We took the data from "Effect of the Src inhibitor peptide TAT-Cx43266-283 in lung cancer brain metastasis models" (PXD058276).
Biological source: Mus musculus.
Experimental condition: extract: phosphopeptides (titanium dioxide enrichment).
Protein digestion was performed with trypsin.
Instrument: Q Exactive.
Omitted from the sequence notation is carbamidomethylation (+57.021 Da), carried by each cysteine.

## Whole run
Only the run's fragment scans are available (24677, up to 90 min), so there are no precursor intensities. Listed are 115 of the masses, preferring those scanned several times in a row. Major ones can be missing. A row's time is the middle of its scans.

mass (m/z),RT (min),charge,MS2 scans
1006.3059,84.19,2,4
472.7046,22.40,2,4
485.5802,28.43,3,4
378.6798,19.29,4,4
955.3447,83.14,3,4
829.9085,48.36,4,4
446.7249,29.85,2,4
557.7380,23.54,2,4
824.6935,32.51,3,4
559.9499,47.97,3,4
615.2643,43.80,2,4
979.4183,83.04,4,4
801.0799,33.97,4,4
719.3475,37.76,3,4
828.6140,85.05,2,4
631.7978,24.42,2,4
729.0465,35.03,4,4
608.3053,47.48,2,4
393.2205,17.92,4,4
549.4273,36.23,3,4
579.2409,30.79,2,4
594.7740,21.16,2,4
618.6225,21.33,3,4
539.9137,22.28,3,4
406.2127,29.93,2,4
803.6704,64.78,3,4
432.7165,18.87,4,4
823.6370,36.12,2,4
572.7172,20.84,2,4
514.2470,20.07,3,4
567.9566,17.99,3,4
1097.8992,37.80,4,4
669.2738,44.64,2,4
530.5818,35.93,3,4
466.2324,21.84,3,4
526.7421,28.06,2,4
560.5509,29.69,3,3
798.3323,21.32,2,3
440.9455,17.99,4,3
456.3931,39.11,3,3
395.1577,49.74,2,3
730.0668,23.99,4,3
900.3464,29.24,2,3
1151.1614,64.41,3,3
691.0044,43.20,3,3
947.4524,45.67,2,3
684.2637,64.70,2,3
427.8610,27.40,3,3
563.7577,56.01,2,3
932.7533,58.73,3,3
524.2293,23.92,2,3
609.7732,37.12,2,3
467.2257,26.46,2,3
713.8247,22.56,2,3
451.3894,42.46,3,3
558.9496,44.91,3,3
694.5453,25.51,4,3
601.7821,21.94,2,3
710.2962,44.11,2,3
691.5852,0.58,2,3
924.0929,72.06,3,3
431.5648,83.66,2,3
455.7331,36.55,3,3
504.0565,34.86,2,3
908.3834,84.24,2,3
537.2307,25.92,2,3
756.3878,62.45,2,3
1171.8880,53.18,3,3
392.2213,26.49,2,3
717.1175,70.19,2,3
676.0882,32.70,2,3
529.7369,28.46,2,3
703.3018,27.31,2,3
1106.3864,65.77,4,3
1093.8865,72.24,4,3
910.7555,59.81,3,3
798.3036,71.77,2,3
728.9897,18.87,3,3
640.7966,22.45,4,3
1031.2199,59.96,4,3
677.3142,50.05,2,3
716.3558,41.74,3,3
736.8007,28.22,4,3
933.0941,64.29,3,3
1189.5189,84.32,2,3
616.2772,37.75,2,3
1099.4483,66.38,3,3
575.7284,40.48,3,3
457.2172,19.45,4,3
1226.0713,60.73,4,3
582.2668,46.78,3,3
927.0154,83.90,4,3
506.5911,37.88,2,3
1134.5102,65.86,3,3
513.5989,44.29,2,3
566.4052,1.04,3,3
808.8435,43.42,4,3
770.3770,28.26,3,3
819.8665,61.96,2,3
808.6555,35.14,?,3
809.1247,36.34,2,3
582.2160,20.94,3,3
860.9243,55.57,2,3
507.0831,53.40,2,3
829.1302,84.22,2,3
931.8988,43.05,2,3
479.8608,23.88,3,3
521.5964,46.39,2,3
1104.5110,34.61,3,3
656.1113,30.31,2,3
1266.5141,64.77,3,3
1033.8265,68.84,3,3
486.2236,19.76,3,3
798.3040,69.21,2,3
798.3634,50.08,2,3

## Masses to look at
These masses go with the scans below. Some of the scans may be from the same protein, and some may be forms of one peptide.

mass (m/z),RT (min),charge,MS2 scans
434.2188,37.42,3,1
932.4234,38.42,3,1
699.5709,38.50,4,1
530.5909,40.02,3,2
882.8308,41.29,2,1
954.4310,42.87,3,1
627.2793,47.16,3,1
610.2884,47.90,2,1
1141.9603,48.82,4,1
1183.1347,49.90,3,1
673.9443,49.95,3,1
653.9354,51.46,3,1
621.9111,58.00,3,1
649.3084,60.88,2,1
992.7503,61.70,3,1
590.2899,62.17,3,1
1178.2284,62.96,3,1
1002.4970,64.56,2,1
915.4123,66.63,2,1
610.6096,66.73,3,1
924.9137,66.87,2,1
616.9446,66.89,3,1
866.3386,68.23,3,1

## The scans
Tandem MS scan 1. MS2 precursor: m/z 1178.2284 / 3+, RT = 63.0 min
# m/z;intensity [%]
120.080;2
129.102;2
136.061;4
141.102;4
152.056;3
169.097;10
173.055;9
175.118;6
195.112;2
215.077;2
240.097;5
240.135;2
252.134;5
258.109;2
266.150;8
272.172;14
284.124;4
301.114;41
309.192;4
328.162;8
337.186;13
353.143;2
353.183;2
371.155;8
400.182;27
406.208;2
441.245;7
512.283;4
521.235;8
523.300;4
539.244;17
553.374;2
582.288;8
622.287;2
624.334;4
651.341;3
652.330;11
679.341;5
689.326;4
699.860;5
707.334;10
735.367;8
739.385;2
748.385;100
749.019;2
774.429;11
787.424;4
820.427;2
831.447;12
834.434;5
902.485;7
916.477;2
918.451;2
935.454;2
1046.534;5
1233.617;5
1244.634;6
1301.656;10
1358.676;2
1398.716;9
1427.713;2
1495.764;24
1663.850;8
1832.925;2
Candidate: M[Oxidation]PM[Oxidation]WSSYTVHKPGDTSSLPPTVPDCLRADVR [possible]
Protein: Enpp3 protein (Enpp3, Q4FZF8), if the peptide is right
Matched peaks:
y(1)	175.118
y(3)(2+)	195.112
int. PGDT	371.155
y(11)(2+)	651.341
y(12)(2+)	699.860
y(13)-H2O(2+)	739.385
y(13)(2+)	748.385
y(11)	1301.656
y(12)	1398.716
y(13)	1495.764

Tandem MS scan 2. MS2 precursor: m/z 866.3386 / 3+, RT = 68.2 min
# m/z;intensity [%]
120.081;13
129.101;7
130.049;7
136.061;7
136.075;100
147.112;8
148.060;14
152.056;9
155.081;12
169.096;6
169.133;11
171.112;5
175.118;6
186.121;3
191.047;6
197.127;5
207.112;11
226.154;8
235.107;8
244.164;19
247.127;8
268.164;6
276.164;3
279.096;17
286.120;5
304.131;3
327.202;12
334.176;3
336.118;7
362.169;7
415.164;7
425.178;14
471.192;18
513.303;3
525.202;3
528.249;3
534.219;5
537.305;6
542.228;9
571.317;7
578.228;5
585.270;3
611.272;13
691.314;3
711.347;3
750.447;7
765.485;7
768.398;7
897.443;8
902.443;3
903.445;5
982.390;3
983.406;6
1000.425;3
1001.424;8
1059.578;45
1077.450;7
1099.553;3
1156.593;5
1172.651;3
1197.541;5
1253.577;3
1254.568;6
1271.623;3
Candidate: LPGMEYVDGDFQCHAFDS[Phospho]SNVE [possible]; or LPGMEYVDGDFQCHAFDSS[Phospho]NVE [possible]
The site of the modification is ambiguous.
Protein: Insulin-like growth factor-binding protein 5 (Igfbp5, Q07079)
Matched peaks (best match):
immonium F	120.081
y(1)-H2O	130.049
immonium Y	136.075
y(1)	148.060
y(2)	247.127
b(3)	268.164
int. PGM	286.120
int. PGME	415.164
b(5)	528.249
int. PGMEY	578.228
b(6)	691.314
b(10)	1077.450

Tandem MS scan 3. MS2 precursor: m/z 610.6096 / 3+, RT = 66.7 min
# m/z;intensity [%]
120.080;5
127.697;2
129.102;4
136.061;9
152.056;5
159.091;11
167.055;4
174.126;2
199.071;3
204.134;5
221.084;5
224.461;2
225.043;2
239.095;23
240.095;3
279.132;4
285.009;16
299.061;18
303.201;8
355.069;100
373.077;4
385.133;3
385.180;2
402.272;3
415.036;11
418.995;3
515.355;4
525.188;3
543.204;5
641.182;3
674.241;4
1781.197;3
Candidate: S[Phospho]ATDADMVNSGWLVVGK [likely]; or SAT[Phospho]DADMVNSGWLVVGK [unlikely]
The site of the modification is ambiguous.
Protein: Golgi-specific brefeldin A-resistance guanine nucleotide exchange factor 1 (Gbf1, Q6DFZ1)
Matched peaks (best match):
y(1)-H2O	129.102
immonium W	159.091
y(2)	204.134
y(3)	303.201
y(4)	402.272
y(5)	515.355
b(6)-H3PO4	543.204
b(6)	641.182
b(7)-H3PO4	674.241

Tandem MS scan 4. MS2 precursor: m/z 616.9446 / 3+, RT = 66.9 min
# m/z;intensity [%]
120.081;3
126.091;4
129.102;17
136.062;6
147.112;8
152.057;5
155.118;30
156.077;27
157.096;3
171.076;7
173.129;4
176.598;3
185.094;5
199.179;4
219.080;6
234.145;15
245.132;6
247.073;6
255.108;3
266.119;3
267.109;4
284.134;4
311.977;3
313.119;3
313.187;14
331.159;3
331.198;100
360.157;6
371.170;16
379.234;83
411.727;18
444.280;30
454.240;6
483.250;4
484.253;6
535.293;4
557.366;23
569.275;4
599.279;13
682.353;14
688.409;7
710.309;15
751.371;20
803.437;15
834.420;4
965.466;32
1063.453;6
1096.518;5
Candidate: S[Phospho]LDRLDS[Phospho]VDMLLPSK [confident]
Protein: Disks large-associated protein 4 (Dlgap4, B1AZP2)
Matched peaks:
y(1)-H2O	129.102
y(1)	147.112
y(3)-H2O(2+)	157.096
y(2)	234.145
y(3)-H2O	313.187
y(3)	331.198
int. DML	360.157
y(4)	444.280
b(4)-H3PO4	454.240
y(5)	557.366
b(6)-H3PO4	682.353
y(6)	688.409
y(7)	803.437
b(9)-H3PO4	1063.453

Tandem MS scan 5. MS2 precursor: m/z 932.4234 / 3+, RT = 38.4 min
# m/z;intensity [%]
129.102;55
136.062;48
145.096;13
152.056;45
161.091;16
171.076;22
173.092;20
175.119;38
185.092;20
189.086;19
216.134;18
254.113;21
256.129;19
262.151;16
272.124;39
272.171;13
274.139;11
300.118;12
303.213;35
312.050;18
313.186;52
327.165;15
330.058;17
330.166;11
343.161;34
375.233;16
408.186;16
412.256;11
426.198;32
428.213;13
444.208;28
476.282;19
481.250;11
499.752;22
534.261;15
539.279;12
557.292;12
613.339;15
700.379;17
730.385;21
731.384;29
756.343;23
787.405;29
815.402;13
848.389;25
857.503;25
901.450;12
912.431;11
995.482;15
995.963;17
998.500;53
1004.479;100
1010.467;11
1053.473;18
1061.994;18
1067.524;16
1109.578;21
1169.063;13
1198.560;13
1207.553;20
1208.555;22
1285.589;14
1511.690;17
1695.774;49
Candidate: TSTATIDPSKPSPESMS[Phospho]PNSSHTLSR [confident]
Protein: Ribosomal RNA-processing protein 8 (Rrp8, Q9DB85)
Matched peaks:
int. TA-CO	145.096
a(2)	161.091
b(2)-H2O	171.076
int. TA	173.092
y(1)	175.119
int. PS	185.092
b(2)	189.086
int. SK	216.134
int. TAT-H2O	256.129
y(2)	262.151
b(3)-H2O	272.124
int. TAT	274.139
int. DPS	300.118
int. PSK	313.186
int. TID	330.166
b(4)-H2O	343.161
y(3)	375.233
int. DPSK	428.213
b(5)-H2O	444.208
y(4)	476.282
y(9)(2+)	499.752
y(10)-H3PO4(2+)	534.261
b(6)-H2O	557.292
y(5)	613.339
y(6)	700.379
y(14)-H3PO4(2+)	756.343
y(7)	787.405
y(16)-H3PO4(2+)	848.389
y(8)	901.450
y(17)-H3PO4(2+)	912.431
y(9)	998.500
y(19)-H3PO4(2+)	1004.479
y(19)(2+)	1053.473
y(20)-H3PO4(2+)	1061.994
y(10)-H3PO4	1067.524
y(22)-H3PO4(2+)	1169.063
y(11)-H3PO4	1198.560
y(12)-H3PO4	1285.589
y(14)-H3PO4	1511.690
y(16)-H3PO4	1695.774

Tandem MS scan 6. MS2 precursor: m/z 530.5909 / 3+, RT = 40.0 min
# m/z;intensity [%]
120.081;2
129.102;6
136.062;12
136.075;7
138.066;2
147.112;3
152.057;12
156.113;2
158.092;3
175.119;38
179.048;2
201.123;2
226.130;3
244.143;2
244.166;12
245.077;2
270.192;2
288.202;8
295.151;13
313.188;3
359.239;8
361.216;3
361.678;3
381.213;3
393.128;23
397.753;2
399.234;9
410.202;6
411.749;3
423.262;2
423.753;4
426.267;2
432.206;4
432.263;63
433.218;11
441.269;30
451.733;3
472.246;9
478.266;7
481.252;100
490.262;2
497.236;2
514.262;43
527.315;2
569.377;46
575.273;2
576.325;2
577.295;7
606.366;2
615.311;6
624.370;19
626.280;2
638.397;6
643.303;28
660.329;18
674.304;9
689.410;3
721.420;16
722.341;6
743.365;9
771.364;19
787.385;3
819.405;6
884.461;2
Candidate: RLEDEQPPTLS[Phospho]PK [probable]
Protein: Calcium-activated potassium channel subunit alpha-1 (Kcnma1, Q08460)
Matched peaks:
y(1)-H2O	129.102
y(1)	147.112
y(2)	244.166
b(2)	270.192
y(3)-H3PO4	313.188
y(7)-H3PO4(2+)	361.216
y(6)(2+)	361.678
b(3)	399.234
y(7)(2+)	410.202
y(4)-H3PO4	426.267
b(4)-NH3	497.236
b(4)	514.262
y(5)-H3PO4	527.315
a(5)	615.311
y(6)-H3PO4	624.370
b(5)-NH3	626.280
b(5)	643.303
y(7)-H3PO4	721.420
y(6)	722.341
a(6)	743.365
b(6)	771.364
y(7)	819.405

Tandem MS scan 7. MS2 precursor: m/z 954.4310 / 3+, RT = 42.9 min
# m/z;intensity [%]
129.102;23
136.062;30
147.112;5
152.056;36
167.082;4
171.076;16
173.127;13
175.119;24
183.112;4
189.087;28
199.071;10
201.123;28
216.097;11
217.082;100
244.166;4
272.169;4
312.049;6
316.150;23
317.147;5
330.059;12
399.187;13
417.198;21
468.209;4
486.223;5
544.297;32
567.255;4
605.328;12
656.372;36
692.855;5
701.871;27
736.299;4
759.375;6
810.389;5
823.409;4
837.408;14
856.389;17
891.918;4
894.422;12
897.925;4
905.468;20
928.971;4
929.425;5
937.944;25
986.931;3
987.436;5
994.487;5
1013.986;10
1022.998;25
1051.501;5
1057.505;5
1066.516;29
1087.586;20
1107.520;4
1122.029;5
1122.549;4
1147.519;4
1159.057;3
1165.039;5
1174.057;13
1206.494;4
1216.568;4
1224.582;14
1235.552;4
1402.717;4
Candidate: SEVTSQSGLSNS[Phospho]SDSLDSSTRPPSVTR [possible]; or SEVTSQSGLSNSS[Phospho]DSLDSSTRPPSVTR [possible]
The site of the modification is ambiguous.
Protein: Disks large-associated protein 4 (Dlgap4, B1AZP2)
Matched peaks (best match):
int. VT-CO	173.127
y(1)	175.119
int. VT-H2O	183.112
a(2)	189.087
b(2)-H2O	199.071
int. VT	201.123
int. SQ	216.097
b(2)	217.082
b(3)	316.150
int. TSQ	317.147
b(4)-H2O	399.187
b(4)	417.198
b(5)-H2O	486.223
y(10)(2+)	544.297
y(6)	656.372
y(13)-H2O(2+)	692.855
y(13)(2+)	701.871
y(14)(2+)	759.375
y(16)-H3PO4(2+)	837.408
y(17)-H3PO4(2+)	894.422
y(18)-H3PO4(2+)	937.944
y(18)(2+)	986.931
y(18)(2+) M+1	987.436
y(19)-H3PO4(2+)	994.487
y(20)-H3PO4(2+)	1022.998
y(21)-H3PO4(2+)	1066.516
y(10)	1087.586
y(23)-H3PO4(2+)	1174.057
y(24)-H3PO4(2+)	1224.582
y(13)	1402.717

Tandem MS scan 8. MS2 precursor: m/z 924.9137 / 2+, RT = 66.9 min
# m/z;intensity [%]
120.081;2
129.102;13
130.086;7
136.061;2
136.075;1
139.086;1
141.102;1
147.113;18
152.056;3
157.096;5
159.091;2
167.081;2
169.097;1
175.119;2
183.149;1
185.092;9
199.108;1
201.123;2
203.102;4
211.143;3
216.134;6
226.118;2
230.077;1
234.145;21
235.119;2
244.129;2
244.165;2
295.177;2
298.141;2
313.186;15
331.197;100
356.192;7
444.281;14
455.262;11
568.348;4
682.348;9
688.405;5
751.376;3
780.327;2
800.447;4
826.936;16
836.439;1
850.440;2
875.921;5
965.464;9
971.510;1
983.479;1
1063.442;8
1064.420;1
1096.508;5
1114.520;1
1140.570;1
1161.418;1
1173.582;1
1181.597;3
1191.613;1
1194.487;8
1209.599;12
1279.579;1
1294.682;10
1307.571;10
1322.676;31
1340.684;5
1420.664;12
The same neutral mass as scan 4, at another charge and at about the same time. Recurring here: that scan's y(1), y(2), y(3), y(4) and y(6).
Candidate: S[Phospho]LDRLDS[Phospho]VDMLLPSK [confident]
Protein: Disks large-associated protein 4 (Dlgap4, B1AZP2)
Matched peaks:
y(1)-H2O	129.102
y(1)-NH3	130.086
y(1)	147.113
int. PS-CO	157.096
int. PS-H2O	167.081
int. LP-CO	183.149
int. PS	185.092
int. LP	211.143
y(2)-H2O	216.134
y(2)	234.145
b(3)-H3PO4	298.141
y(3)-H2O	313.186
y(3)	331.197
y(4)	444.281
b(6)-H3PO4	682.348
y(6)	688.405
b(6)	780.327
p-H3PO4(2+)	875.921
b(9)-H3PO4	1063.442
b(9)	1161.418
b(10)-H3PO4	1194.487
b(11)-H3PO4	1307.571
b(12)-H3PO4	1420.664

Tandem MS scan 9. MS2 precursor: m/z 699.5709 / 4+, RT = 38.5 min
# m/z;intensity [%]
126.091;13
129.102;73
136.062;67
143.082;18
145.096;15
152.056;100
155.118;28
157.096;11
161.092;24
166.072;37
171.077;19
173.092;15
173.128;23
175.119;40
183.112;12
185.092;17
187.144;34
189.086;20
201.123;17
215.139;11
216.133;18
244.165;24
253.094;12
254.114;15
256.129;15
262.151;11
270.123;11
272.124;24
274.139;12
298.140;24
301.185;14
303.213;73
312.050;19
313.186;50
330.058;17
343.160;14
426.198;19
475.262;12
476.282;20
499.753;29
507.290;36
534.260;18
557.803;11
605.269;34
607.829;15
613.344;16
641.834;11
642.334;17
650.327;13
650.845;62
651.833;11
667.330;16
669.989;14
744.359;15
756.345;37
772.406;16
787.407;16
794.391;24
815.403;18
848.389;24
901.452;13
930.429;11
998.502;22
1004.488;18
The same neutral mass as scan 5, in a different charge state and at about the same time. Recurring here: scan 5's y(1), y(2), y(4), y(5), y(7), y(8), y(9) and y(9)(2+).
Candidate: TSTATIDPSKPSPESMS[Phospho]PNSSHTLSR [probable]; or TSTATIDPSKPSPES[Phospho]MSPNSSHTLSR [unlikely]
The site of the modification is ambiguous.
Protein: Ribosomal RNA-processing protein 8 (Rrp8, Q9DB85)
Matched peaks (best match):
a(2)	161.092
b(2)-H2O	171.077
y(1)	175.119
b(2)	189.086
int. TAT-H2O	256.129
y(2)	262.151
b(3)-H2O	272.124
int. TAT	274.139
int. PSK	313.186
b(4)-H2O	343.160
y(4)	476.282
y(9)(2+)	499.753
y(10)-H3PO4(2+)	534.260
y(5)	613.344
b(13)(2+)	642.334
y(14)-H3PO4(2+)	756.345
y(7)	787.407
y(16)-H3PO4(2+)	848.389
y(8)	901.452
y(9)	998.502
y(19)-H3PO4(2+)	1004.488

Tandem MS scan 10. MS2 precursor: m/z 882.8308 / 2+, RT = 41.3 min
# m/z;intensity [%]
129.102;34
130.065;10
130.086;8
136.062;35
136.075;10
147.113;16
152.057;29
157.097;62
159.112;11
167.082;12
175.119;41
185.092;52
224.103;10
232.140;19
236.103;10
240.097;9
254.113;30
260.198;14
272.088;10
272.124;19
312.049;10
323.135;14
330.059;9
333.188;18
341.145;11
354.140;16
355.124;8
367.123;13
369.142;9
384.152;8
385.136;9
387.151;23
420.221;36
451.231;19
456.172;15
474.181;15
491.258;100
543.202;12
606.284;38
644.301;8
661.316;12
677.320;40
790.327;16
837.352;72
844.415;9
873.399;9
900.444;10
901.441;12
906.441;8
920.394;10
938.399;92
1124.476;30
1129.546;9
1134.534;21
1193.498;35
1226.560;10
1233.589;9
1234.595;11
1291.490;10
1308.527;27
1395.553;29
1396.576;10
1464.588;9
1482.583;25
Candidate: SPSSDS[Phospho]WTCADASTGR [confident]
Protein: ADP-ribosylation factor GTPase-activating protein 1 (Arfgap1, Q9EPJ9)
Matched peaks:
a(2)	157.097
b(2)-H2O	167.082
y(1)	175.119
b(2)	185.092
y(2)	232.140
b(3)-H2O	254.113
b(3)	272.124
y(3)	333.188
b(4)-H2O	341.145
int. PSSD	387.151
y(4)	420.221
b(5)-H2O	456.172
b(5)	474.181
y(5)	491.258
b(6)-H3PO4	543.202
y(6)	606.284
y(7)	677.320
y(15)-H3PO4(2+)	790.327
y(8)	837.352
y(9)-H2O	920.394
y(9)	938.399
y(10)	1124.476
y(11)-H3PO4	1193.498
y(12)-H3PO4	1308.527
y(13)-H3PO4	1395.553
y(14)-H3PO4	1482.583

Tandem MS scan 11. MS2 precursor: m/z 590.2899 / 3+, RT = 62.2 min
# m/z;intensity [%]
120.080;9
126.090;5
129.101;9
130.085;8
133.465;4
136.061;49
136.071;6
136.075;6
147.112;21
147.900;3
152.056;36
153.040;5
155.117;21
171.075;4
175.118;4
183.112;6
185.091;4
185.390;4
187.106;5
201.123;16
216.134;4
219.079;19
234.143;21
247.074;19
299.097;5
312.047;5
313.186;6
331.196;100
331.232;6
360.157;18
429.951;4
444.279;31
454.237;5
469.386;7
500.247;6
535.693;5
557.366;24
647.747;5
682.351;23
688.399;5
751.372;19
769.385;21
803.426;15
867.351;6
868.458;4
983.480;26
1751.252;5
Against scan 4, the neutral mass is about 79.96 Da lighter. Recurring here: scan 4's y(1), y(2), y(3), y(4), y(5), y(6) and y(7).
Candidate: S[Phospho]LDRLDSVDMLLPSK [confident]
Protein: Disks large-associated protein 4 (Dlgap4, B1AZP2)
Matched peaks:
y(1)-H2O	129.101
y(1)-NH3	130.085
y(1)	147.112
b(2)-H3PO4	183.112
int. PS	185.091
int. SV	187.106
y(2)-H2O	216.134
int. DM-CO	219.079
y(2)	234.143
int. DM	247.074
y(3)-H2O	313.186
y(3)	331.196
int. DML	360.157
y(4)	444.279
b(4)-H3PO4	454.237
y(5)	557.366
b(6)-H3PO4	682.351
y(6)	688.399
b(7)-H3PO4	769.385
y(7)	803.426
b(7)	867.351
b(9)-H3PO4	983.480

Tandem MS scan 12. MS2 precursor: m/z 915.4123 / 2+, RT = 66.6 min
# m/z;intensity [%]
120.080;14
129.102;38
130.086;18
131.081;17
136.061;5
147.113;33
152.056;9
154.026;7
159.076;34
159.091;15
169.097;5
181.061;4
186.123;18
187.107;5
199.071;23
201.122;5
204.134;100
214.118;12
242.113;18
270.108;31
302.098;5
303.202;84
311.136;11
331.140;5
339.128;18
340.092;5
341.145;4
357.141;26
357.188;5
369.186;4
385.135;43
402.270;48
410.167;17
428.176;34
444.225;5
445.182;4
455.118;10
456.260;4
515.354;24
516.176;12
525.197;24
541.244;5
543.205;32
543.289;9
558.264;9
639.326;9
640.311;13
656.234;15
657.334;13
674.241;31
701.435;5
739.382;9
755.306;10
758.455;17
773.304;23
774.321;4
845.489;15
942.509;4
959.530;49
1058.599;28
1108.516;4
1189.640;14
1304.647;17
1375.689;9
Candidate: SAT[Phospho]DADMVNSGWLVVGK [probable]; or S[Phospho]ATDADMVNSGWLVVGK [unlikely]
The site of the modification is ambiguous.
Protein: Golgi-specific brefeldin A-resistance guanine nucleotide exchange factor 1 (Gbf1, Q6DFZ1)
Matched peaks (best match):
y(1)-H2O	129.102
y(1)-NH3	130.086
a(2)	131.081
y(1)	147.113
b(2)	159.076
immonium W	159.091
y(2)-H2O	186.123
y(2)-NH3	187.107
y(2)	204.134
int. VN	214.118
b(3)-H3PO4	242.113
int. DAD	302.098
y(3)	303.202
int. SGW	331.140
b(3)	340.092
b(4)-H3PO4	357.141
y(4)	402.270
b(5)-H3PO4	428.176
int. SGWL	444.225
int. NSGW	445.182
b(4)	455.118
int. GWLV	456.260
y(5)	515.354
b(6)-H3PO4	543.205
b(7)-H3PO4	674.241
y(6)	701.435
y(7)	758.455
b(8)-H3PO4	773.304
y(8)	845.489
y(9)-NH3	942.509
y(9)	959.530
y(10)	1058.599
y(11)	1189.640
y(13)	1375.689

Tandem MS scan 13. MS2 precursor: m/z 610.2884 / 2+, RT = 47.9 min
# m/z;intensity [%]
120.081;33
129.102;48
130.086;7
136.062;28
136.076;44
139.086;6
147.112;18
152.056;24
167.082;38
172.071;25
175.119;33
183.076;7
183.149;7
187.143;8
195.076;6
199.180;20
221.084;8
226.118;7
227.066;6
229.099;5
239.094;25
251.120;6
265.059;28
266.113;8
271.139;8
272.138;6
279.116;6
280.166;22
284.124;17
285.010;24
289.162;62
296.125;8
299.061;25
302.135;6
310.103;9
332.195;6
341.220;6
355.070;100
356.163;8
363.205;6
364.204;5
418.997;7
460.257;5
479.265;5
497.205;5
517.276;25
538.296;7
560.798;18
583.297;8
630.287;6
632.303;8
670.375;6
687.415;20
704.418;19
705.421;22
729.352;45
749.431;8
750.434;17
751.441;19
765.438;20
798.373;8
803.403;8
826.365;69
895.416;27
Candidate: ILPS[Phospho]PDLDNR [confident]
Protein: Terminal nucleotidyltransferase 4A (Tent4a, Q6PB75)
Matched peaks:
y(1)	175.119
a(2)	199.180
y(2)-NH3	272.138
y(2)	289.162
y(8)(2+)	497.205
y(4)	517.276
y(5)	632.303
y(6)	729.352
b(7)-H2O	798.373

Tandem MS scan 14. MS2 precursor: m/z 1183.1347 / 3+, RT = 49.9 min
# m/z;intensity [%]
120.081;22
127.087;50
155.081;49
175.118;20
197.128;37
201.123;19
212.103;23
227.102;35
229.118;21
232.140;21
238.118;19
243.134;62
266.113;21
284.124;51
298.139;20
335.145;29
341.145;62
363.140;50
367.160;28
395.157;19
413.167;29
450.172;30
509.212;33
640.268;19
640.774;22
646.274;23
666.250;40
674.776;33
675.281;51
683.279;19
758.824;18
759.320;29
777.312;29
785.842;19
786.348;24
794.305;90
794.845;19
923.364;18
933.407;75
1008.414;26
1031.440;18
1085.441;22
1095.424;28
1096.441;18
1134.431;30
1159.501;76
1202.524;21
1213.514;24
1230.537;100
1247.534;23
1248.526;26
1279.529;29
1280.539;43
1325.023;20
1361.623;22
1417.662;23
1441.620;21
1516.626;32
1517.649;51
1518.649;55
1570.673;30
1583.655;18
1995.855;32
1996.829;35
Candidate: GPEENYSRPEAPNEFYDGDHDNDKES[Phospho]DVEI [probable]
Protein: Histone deacetylase 3 (Hdac3, O88895)
Matched peaks:
immonium F	120.081
a(2)	127.087
b(2)	155.081
y(2)-H2O	243.134
b(3)-H2O	266.113
b(3)	284.124
int. PEA	298.139
int. PNE	341.145
b(4)-H2O	395.157
b(4)	413.167
b(7)	777.312
b(14)(2+)	785.842
b(14)(2+) M+1	786.348
b(8)	933.407
b(10)	1159.501
b(11)-NH3	1213.514
b(11)	1230.537
b(23)(2+)	1325.023
b(13)	1441.620
b(14)	1570.673
y(27)-H3PO4(2+)	1583.655

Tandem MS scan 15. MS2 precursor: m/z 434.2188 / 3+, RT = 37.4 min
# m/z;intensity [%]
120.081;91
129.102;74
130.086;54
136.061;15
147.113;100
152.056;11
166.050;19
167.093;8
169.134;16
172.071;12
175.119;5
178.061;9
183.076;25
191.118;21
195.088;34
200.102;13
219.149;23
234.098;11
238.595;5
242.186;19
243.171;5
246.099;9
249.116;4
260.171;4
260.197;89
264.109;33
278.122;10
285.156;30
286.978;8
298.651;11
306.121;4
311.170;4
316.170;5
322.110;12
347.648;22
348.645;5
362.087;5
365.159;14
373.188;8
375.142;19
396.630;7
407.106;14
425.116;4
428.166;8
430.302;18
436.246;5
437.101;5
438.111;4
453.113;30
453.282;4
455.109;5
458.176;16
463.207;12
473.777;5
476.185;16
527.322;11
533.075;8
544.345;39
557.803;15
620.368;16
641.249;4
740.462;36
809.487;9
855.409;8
Candidate: AQGHS[Phospho]PVNGLLK [confident]
Protein: Cyclin-L2 (Ccnl2, Q9JJA7)
Matched peaks:
y(1)-H2O	129.102
y(1)-NH3	130.086
y(1)	147.113
b(2)-NH3	183.076
b(2)	200.102
y(2)-H2O	242.186
y(2)-NH3	243.171
y(2)	260.197
int. NGL	285.156
int. PVN	311.170
int. GHS[Phospho]	362.087
y(4)	430.302
b(5)-H3PO4	463.207
y(9)-H3PO4(2+)	473.777
y(5)-NH3	527.322
y(5)	544.345
y(7)	740.462
y(8)-H3PO4	809.487

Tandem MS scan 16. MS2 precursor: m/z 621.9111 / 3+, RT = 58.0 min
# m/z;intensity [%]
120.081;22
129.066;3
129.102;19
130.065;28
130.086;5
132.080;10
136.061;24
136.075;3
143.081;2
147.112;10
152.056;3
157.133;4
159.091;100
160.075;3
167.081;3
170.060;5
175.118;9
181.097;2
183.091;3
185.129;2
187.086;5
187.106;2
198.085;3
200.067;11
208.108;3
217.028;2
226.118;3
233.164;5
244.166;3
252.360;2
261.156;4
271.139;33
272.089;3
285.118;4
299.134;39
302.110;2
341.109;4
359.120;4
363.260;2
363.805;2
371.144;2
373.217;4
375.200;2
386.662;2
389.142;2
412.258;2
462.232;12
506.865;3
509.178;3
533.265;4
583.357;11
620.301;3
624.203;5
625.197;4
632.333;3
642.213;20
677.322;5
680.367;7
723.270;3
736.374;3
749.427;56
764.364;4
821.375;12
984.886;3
Candidate: S[Phospho]SDSWDVWGSGSASNNK [unlikely]; or SSDS[Phospho]WDVWGSGSASNNK [unlikely]; or SS[Phospho]DSWDVWGSGSASNNK [unlikely]
The site of the modification is ambiguous.
Protein: ADP-ribosylation factor GTPase-activating protein 1 (Arfgap1, Q9EPJ9)
Matched peaks (best match):
y(1)-H2O	129.102
y(1)-NH3	130.086
y(1)	147.112
immonium W	159.091
y(2)	261.156
b(3)-H3PO4	272.089
b(4)-H3PO4	359.120
y(3)	375.200
y(4)	462.232
y(5)	533.265
y(6)	620.301
y(7)	677.322
y(9)	821.375

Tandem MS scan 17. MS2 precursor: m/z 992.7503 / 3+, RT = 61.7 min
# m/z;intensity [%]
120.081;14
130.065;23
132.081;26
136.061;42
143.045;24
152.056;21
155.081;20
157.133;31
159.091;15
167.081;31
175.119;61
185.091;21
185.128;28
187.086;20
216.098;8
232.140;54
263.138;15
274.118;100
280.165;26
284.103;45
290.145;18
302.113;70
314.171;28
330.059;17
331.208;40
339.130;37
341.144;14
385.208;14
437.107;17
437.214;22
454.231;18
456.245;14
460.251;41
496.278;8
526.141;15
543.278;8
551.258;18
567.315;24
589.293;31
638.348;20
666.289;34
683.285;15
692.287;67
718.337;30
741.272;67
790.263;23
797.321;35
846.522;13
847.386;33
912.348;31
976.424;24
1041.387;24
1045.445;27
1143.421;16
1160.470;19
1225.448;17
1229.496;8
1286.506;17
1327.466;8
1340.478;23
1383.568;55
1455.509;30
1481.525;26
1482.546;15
Candidate: ALEAASLSQQTPSLPGS[Phospho]DS[Phospho]EEEEEVGR [confident]
Protein: Ribosomal RNA-processing protein 8 (Rrp8, Q9DB85)
Matched peaks:
a(2)	157.133
y(1)	175.119
b(2)	185.128
y(2)	232.140
b(3)	314.171
y(3)	331.208
b(4)	385.208
int. PGS[Phospho]D	437.107
b(5)	456.245
y(4)	460.251
b(6)	543.278
y(5)	589.293
b(7)-H2O	638.348
y(6)	718.337
y(13)-H3PO4(2+)	741.272
y(13)(2+)	790.263
y(7)	847.386
y(8)	976.424
y(9)-H3PO4	1045.445
y(9)	1143.421
y(10)-H3PO4	1160.470
y(11)-H3PO4	1327.466

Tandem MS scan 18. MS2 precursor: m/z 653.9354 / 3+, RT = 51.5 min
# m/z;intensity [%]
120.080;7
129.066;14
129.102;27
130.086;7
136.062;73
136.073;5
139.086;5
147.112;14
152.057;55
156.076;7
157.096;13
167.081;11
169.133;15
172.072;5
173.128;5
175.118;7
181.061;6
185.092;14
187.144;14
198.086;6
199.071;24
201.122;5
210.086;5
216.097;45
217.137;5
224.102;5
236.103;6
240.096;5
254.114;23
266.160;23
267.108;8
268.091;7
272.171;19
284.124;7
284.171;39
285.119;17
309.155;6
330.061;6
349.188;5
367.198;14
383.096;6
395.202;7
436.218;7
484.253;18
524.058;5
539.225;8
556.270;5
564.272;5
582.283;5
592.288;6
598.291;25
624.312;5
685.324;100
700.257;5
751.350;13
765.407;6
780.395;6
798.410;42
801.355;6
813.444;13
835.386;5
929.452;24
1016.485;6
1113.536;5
Candidate: TNS[Phospho]PSIS[Phospho]PSMLSNAEHK [probable]; or TNS[Phospho]PS[Phospho]ISPSMLSNAEHK [unlikely]
The site of the modification is ambiguous.
Protein: Ataxin-2 (Atxn2, O70305)
Matched peaks (best match):
y(1)-H2O	129.102
y(1)-NH3	130.086
y(1)	147.112
int. PS-CO	157.096
int. PS-H2O	167.081
int. SI-CO	173.128
int. PS	185.092
b(2)-H2O	198.086
b(2)-NH3	199.071
int. SI	201.122
b(2)	216.097
y(2)-H2O	266.160
int. EH	267.108
y(2)	284.171
b(3)-H3PO4	285.119
b(3)	383.096
y(3)-H2O	395.202
y(4)	484.253
b(6)-H3PO4	582.283
y(5)	598.291
y(6)	685.324
y(7)-H2O	780.395
y(7)	798.410
y(8)	929.452
y(9)	1016.485
y(10)	1113.536

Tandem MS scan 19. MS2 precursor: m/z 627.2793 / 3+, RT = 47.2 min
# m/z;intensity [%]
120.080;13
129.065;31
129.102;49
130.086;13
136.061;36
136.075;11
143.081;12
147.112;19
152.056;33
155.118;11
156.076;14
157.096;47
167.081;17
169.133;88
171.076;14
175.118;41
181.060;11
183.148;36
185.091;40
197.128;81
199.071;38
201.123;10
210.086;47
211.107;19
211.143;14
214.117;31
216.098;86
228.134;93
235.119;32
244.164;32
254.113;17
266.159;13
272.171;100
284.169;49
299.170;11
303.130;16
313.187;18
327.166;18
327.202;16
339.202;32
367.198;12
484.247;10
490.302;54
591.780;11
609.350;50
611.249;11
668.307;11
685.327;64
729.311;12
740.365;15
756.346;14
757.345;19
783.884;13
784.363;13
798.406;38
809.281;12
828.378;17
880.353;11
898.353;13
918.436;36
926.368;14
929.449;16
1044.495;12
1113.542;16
Compared with scan 18, this peptide measures about 79.97 Da lighter. Recurring here: scan 18's b(2), y(1), y(2), y(4), y(6), y(7), y(8) and y(10). Shifted by that mass: scan 18's b(3) to 303.130.
Candidate: TNSPSIS[Phospho]PSMLSNAEHK [probable]
Protein: Ataxin-2 (Atxn2, O70305)
Matched peaks:
y(1)-H2O	129.102
y(1)-NH3	130.086
y(1)	147.112
b(2)-NH3	199.071
b(2)	216.098
y(2)-H2O	266.159
y(2)	284.169
b(3)	303.130
y(4)	484.247
y(11)-H3PO4(2+)	591.780
y(6)-NH3	668.307
y(6)	685.327
y(14)-H3PO4(2+)	740.365
y(15)-H3PO4(2+)	783.884
y(7)	798.406
y(8)	929.449
y(10)	1113.542

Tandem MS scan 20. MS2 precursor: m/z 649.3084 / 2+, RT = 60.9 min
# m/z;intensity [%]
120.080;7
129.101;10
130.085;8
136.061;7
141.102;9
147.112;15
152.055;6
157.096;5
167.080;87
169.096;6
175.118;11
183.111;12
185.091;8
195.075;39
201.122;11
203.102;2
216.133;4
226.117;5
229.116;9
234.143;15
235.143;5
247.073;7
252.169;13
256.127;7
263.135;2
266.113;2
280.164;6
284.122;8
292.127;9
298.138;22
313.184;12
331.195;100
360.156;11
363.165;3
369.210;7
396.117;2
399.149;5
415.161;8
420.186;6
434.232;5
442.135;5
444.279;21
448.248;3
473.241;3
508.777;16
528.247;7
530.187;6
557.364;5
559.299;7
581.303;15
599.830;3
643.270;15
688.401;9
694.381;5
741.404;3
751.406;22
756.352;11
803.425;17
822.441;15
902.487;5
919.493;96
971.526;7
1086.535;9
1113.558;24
Relative to scan 11, this peptide measures about 471.25 Da lighter. Shared peaks include scan 11's y(1), y(2), y(3), y(4), y(5), y(6) and y(7).
Candidate: LDS[Phospho]VDMLLPSK [confident]
Protein: Disks large-associated protein 4 (Dlgap4, B1AZP2)
Matched peaks:
y(1)-H2O	129.101
y(1)-NH3	130.085
y(1)	147.112
a(2)	201.122
y(2)-H2O	216.133
b(2)	229.116
y(2)	234.143
b(3)-H3PO4	298.138
y(3)-H2O	313.184
y(3)	331.195
int. DML	360.156
b(3)	396.117
y(4)	444.279
int. DMLL	473.241
y(5)	557.364
b(6)-H3PO4	643.270
y(6)	688.401
b(7)-H3PO4	756.352
y(7)	803.425
y(8)	902.487
y(9)-H3PO4	971.526
y(10)-H3PO4	1086.535

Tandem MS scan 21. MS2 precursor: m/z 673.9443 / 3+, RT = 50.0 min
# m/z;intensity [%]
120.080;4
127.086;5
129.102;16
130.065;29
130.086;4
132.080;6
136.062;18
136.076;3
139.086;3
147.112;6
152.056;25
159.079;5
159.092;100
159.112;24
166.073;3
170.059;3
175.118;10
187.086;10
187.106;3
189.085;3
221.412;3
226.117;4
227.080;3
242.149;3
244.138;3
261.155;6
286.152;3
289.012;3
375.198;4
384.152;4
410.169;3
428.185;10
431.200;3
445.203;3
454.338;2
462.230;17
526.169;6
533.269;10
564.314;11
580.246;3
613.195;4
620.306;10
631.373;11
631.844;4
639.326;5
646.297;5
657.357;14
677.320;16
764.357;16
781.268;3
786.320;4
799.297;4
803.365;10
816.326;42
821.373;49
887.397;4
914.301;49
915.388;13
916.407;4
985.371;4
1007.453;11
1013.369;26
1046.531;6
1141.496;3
Candidate: RSS[Phospho]DSWDVWGSGSASNNK [likely]; or RS[Phospho]SDSWDVWGSGSASNNK [unlikely]
The site of the modification is ambiguous.
Protein: ADP-ribosylation factor GTPase-activating protein 1 (Arfgap1, Q9EPJ9)
Matched peaks (best match):
y(1)-H2O	129.102
y(1)-NH3	130.086
y(1)	147.112
immonium W	159.092
b(2)	244.138
y(2)	261.155
y(3)	375.198
b(4)-H3PO4	428.185
y(4)-NH3	445.203
y(4)	462.230
b(4)	526.169
y(5)	533.269
b(5)	613.195
y(7)	677.320
y(8)	764.357
b(6)-H2O	781.268
y(9)-H2O	803.365
b(7)-H3PO4	816.326
y(9)	821.373
b(7)	914.301
b(8)-H3PO4	915.388
a(8)	985.371
y(10)	1007.453
b(8)	1013.369

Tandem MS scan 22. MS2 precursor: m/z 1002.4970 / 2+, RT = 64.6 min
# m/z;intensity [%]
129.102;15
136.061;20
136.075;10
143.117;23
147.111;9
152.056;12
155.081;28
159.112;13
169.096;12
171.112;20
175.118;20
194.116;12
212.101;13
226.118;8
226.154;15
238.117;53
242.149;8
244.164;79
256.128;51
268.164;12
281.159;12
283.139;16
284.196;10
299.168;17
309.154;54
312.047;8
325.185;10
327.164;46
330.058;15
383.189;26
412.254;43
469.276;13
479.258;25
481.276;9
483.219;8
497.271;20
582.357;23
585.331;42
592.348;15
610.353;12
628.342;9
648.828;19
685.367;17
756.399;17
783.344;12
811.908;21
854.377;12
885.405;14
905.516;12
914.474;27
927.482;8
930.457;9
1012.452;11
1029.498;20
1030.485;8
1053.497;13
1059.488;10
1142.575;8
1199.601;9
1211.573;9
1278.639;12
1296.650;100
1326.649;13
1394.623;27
Candidate: GLLPGTAPGLDSAAGFS[Phospho]PAPK [confident]
Protein: Cyclin-L2 (Ccnl2, Q9JJA7)
Matched peaks:
y(1)-H2O	129.102
a(2)	143.117
y(1)	147.111
int. PG	155.081
int. AP	169.096
b(2)	171.112
int. APG	226.118
y(2)-H2O	226.154
int. PGT-H2O	238.117
y(2)	244.164
int. PGT	256.128
int. LPG	268.164
b(3)	284.196
int. PGTA	327.164
int. PGLD	383.189
y(4)	412.254
y(5)-H3PO4	481.276
a(7)	582.357
b(7)-H2O	592.348
b(7)	610.353
y(6)-H3PO4	628.342
y(14)-H3PO4(2+)	648.828
y(7)-H3PO4	685.367
y(8)-H3PO4	756.399
y(7)	783.344
y(18)-H3PO4(2+)	811.908
y(8)	854.377
y(10)-H3PO4	914.474
y(10)	1012.452
y(11)-H3PO4	1029.498
y(12)-H3PO4	1142.575
y(13)-H3PO4	1199.601
y(14)-H3PO4	1296.650
y(14)	1394.623

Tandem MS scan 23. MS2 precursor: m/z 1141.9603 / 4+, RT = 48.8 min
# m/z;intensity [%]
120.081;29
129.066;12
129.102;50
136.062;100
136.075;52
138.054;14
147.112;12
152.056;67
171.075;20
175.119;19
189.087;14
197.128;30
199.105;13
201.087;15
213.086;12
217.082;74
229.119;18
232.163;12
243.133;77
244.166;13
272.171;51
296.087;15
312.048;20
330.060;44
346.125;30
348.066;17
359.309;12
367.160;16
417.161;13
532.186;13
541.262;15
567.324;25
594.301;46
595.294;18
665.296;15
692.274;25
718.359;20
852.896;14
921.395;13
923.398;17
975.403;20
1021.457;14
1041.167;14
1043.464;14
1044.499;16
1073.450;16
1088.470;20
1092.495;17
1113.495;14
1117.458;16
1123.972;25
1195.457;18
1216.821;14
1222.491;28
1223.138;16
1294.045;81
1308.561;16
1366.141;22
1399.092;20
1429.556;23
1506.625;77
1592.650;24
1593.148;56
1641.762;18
Candidate: TDEADAEERGPEENYSRPEAPNEFYDGDHDNDKES[Phospho]DVEI isolated at M+1 [probable]; or TDEADAEERGPEENYSRPEAPNEFYDGDHDN[Deamidated]DKES[Phospho]DVEI [unlikely]
The 1 Da shift has two readings: isotope or deamidation.
Protein: Histone deacetylase 3 (Hdac3, O88895)
Matched peaks (best match):
immonium F	120.081
immonium Y	136.075
a(2)	189.087
b(2)	217.082
y(2)-H2O	243.133
b(3)	346.125
b(4)	417.161
b(5)	532.186
b(17)(2+)	975.403
b(19)(2+)	1088.470
b(20)(2+)	1123.972
b(32)(3+)	1222.491
b(23)(2+)	1294.045
b(13)	1429.556
b(26)(2+)	1506.625
b(28)(2+)	1592.650
b(28)(2+) M+1	1593.148

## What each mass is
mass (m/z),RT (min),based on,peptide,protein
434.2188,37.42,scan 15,AQGHS[Phospho]PVNGLLK,Ccnl2
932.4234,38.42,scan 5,TSTATIDPSKPSPESMS[Phospho]PNSSHTLSR,Rrp8
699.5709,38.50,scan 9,TSTATIDPSKPSPESMS[Phospho]PNSSHTLSR (site uncertain),Rrp8
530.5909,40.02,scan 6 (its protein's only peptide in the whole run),RLEDEQPPTLS[Phospho]PK,Kcnma1 (rests on one peptide)
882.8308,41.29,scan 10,SPSSDS[Phospho]WTCADASTGR,Arfgap1
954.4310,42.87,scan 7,SEVTSQSGLSNS[Phospho]SDSLDSSTRPPSVTR (site uncertain),Dlgap4
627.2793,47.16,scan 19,TNSPSIS[Phospho]PSMLSNAEHK,Atxn2
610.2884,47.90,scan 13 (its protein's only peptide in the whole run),ILPS[Phospho]PDLDNR,Tent4a (rests on one peptide)
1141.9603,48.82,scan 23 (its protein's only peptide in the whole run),TDEADAEERGPEENYSRPEAPNEFYDGDHDNDKES[Phospho]DVEI isolated at M+1,Hdac3 (rests on one peptide)
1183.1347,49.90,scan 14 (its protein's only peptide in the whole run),GPEENYSRPEAPNEFYDGDHDNDKES[Phospho]DVEI,Hdac3 (rests on one peptide)
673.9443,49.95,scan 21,RSS[Phospho]DSWDVWGSGSASNNK (site uncertain),Arfgap1
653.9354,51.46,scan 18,TNS[Phospho]PSIS[Phospho]PSMLSNAEHK (site uncertain),Atxn2
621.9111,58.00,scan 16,S[Phospho]SDSWDVWGSGSASNNK (site uncertain),Arfgap1
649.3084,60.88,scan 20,LDS[Phospho]VDMLLPSK,Dlgap4
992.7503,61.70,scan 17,ALEAASLSQQTPSLPGS[Phospho]DS[Phospho]EEEEEVGR,Rrp8
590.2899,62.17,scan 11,S[Phospho]LDRLDSVDMLLPSK,Dlgap4
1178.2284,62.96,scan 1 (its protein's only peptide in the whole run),M[Oxidation]PM[Oxidation]WSSYTVHKPGDTSSLPPTVPDCLRADVR (uncertain),"Enpp3, if the peptide is right (rests on one peptide)"
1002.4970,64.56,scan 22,GLLPGTAPGLDSAAGFS[Phospho]PAPK,Ccnl2
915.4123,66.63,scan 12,SAT[Phospho]DADMVNSGWLVVGK (site uncertain),Gbf1
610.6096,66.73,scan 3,S[Phospho]ATDADMVNSGWLVVGK (site uncertain),Gbf1
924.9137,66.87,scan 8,S[Phospho]LDRLDS[Phospho]VDMLLPSK,Dlgap4
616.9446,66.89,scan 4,S[Phospho]LDRLDS[Phospho]VDMLLPSK,Dlgap4
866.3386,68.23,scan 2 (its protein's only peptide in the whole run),LPGMEYVDGDFQCHAFDS[Phospho]SNVE (site uncertain),Igfbp5 (rests on one peptide)

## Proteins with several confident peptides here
- Scans 4, 7, 8, 11 and 20: 3 peptides of Disks large-associated protein 4 (Dlgap4, B1AZP2). These scans cover residues 415-429 and 597-623 of its 992 residues.
- Scans 5, 9 and 17: 2 peptides of Ribosomal RNA-processing protein 8 (Rrp8, Q9DB85). These scans cover residues 46-72 and 161-186 of its 457 residues.
- Scans 10, 16 and 21: 3 peptides of ADP-ribosylation factor GTPase-activating protein 1 (Arfgap1, Q9EPJ9). These scans cover residues 342-375 of its 414 residues.
- Scans 14 and 23: 2 peptides of Histone deacetylase 3 (Hdac3, O88895). These scans cover residues 390-428 of its 428 residues.
- Scans 15 and 22: 2 peptides of Cyclin-L2 (Ccnl2, Q9JJA7). These scans cover residues 312-332 and 362-373 of its 518 residues.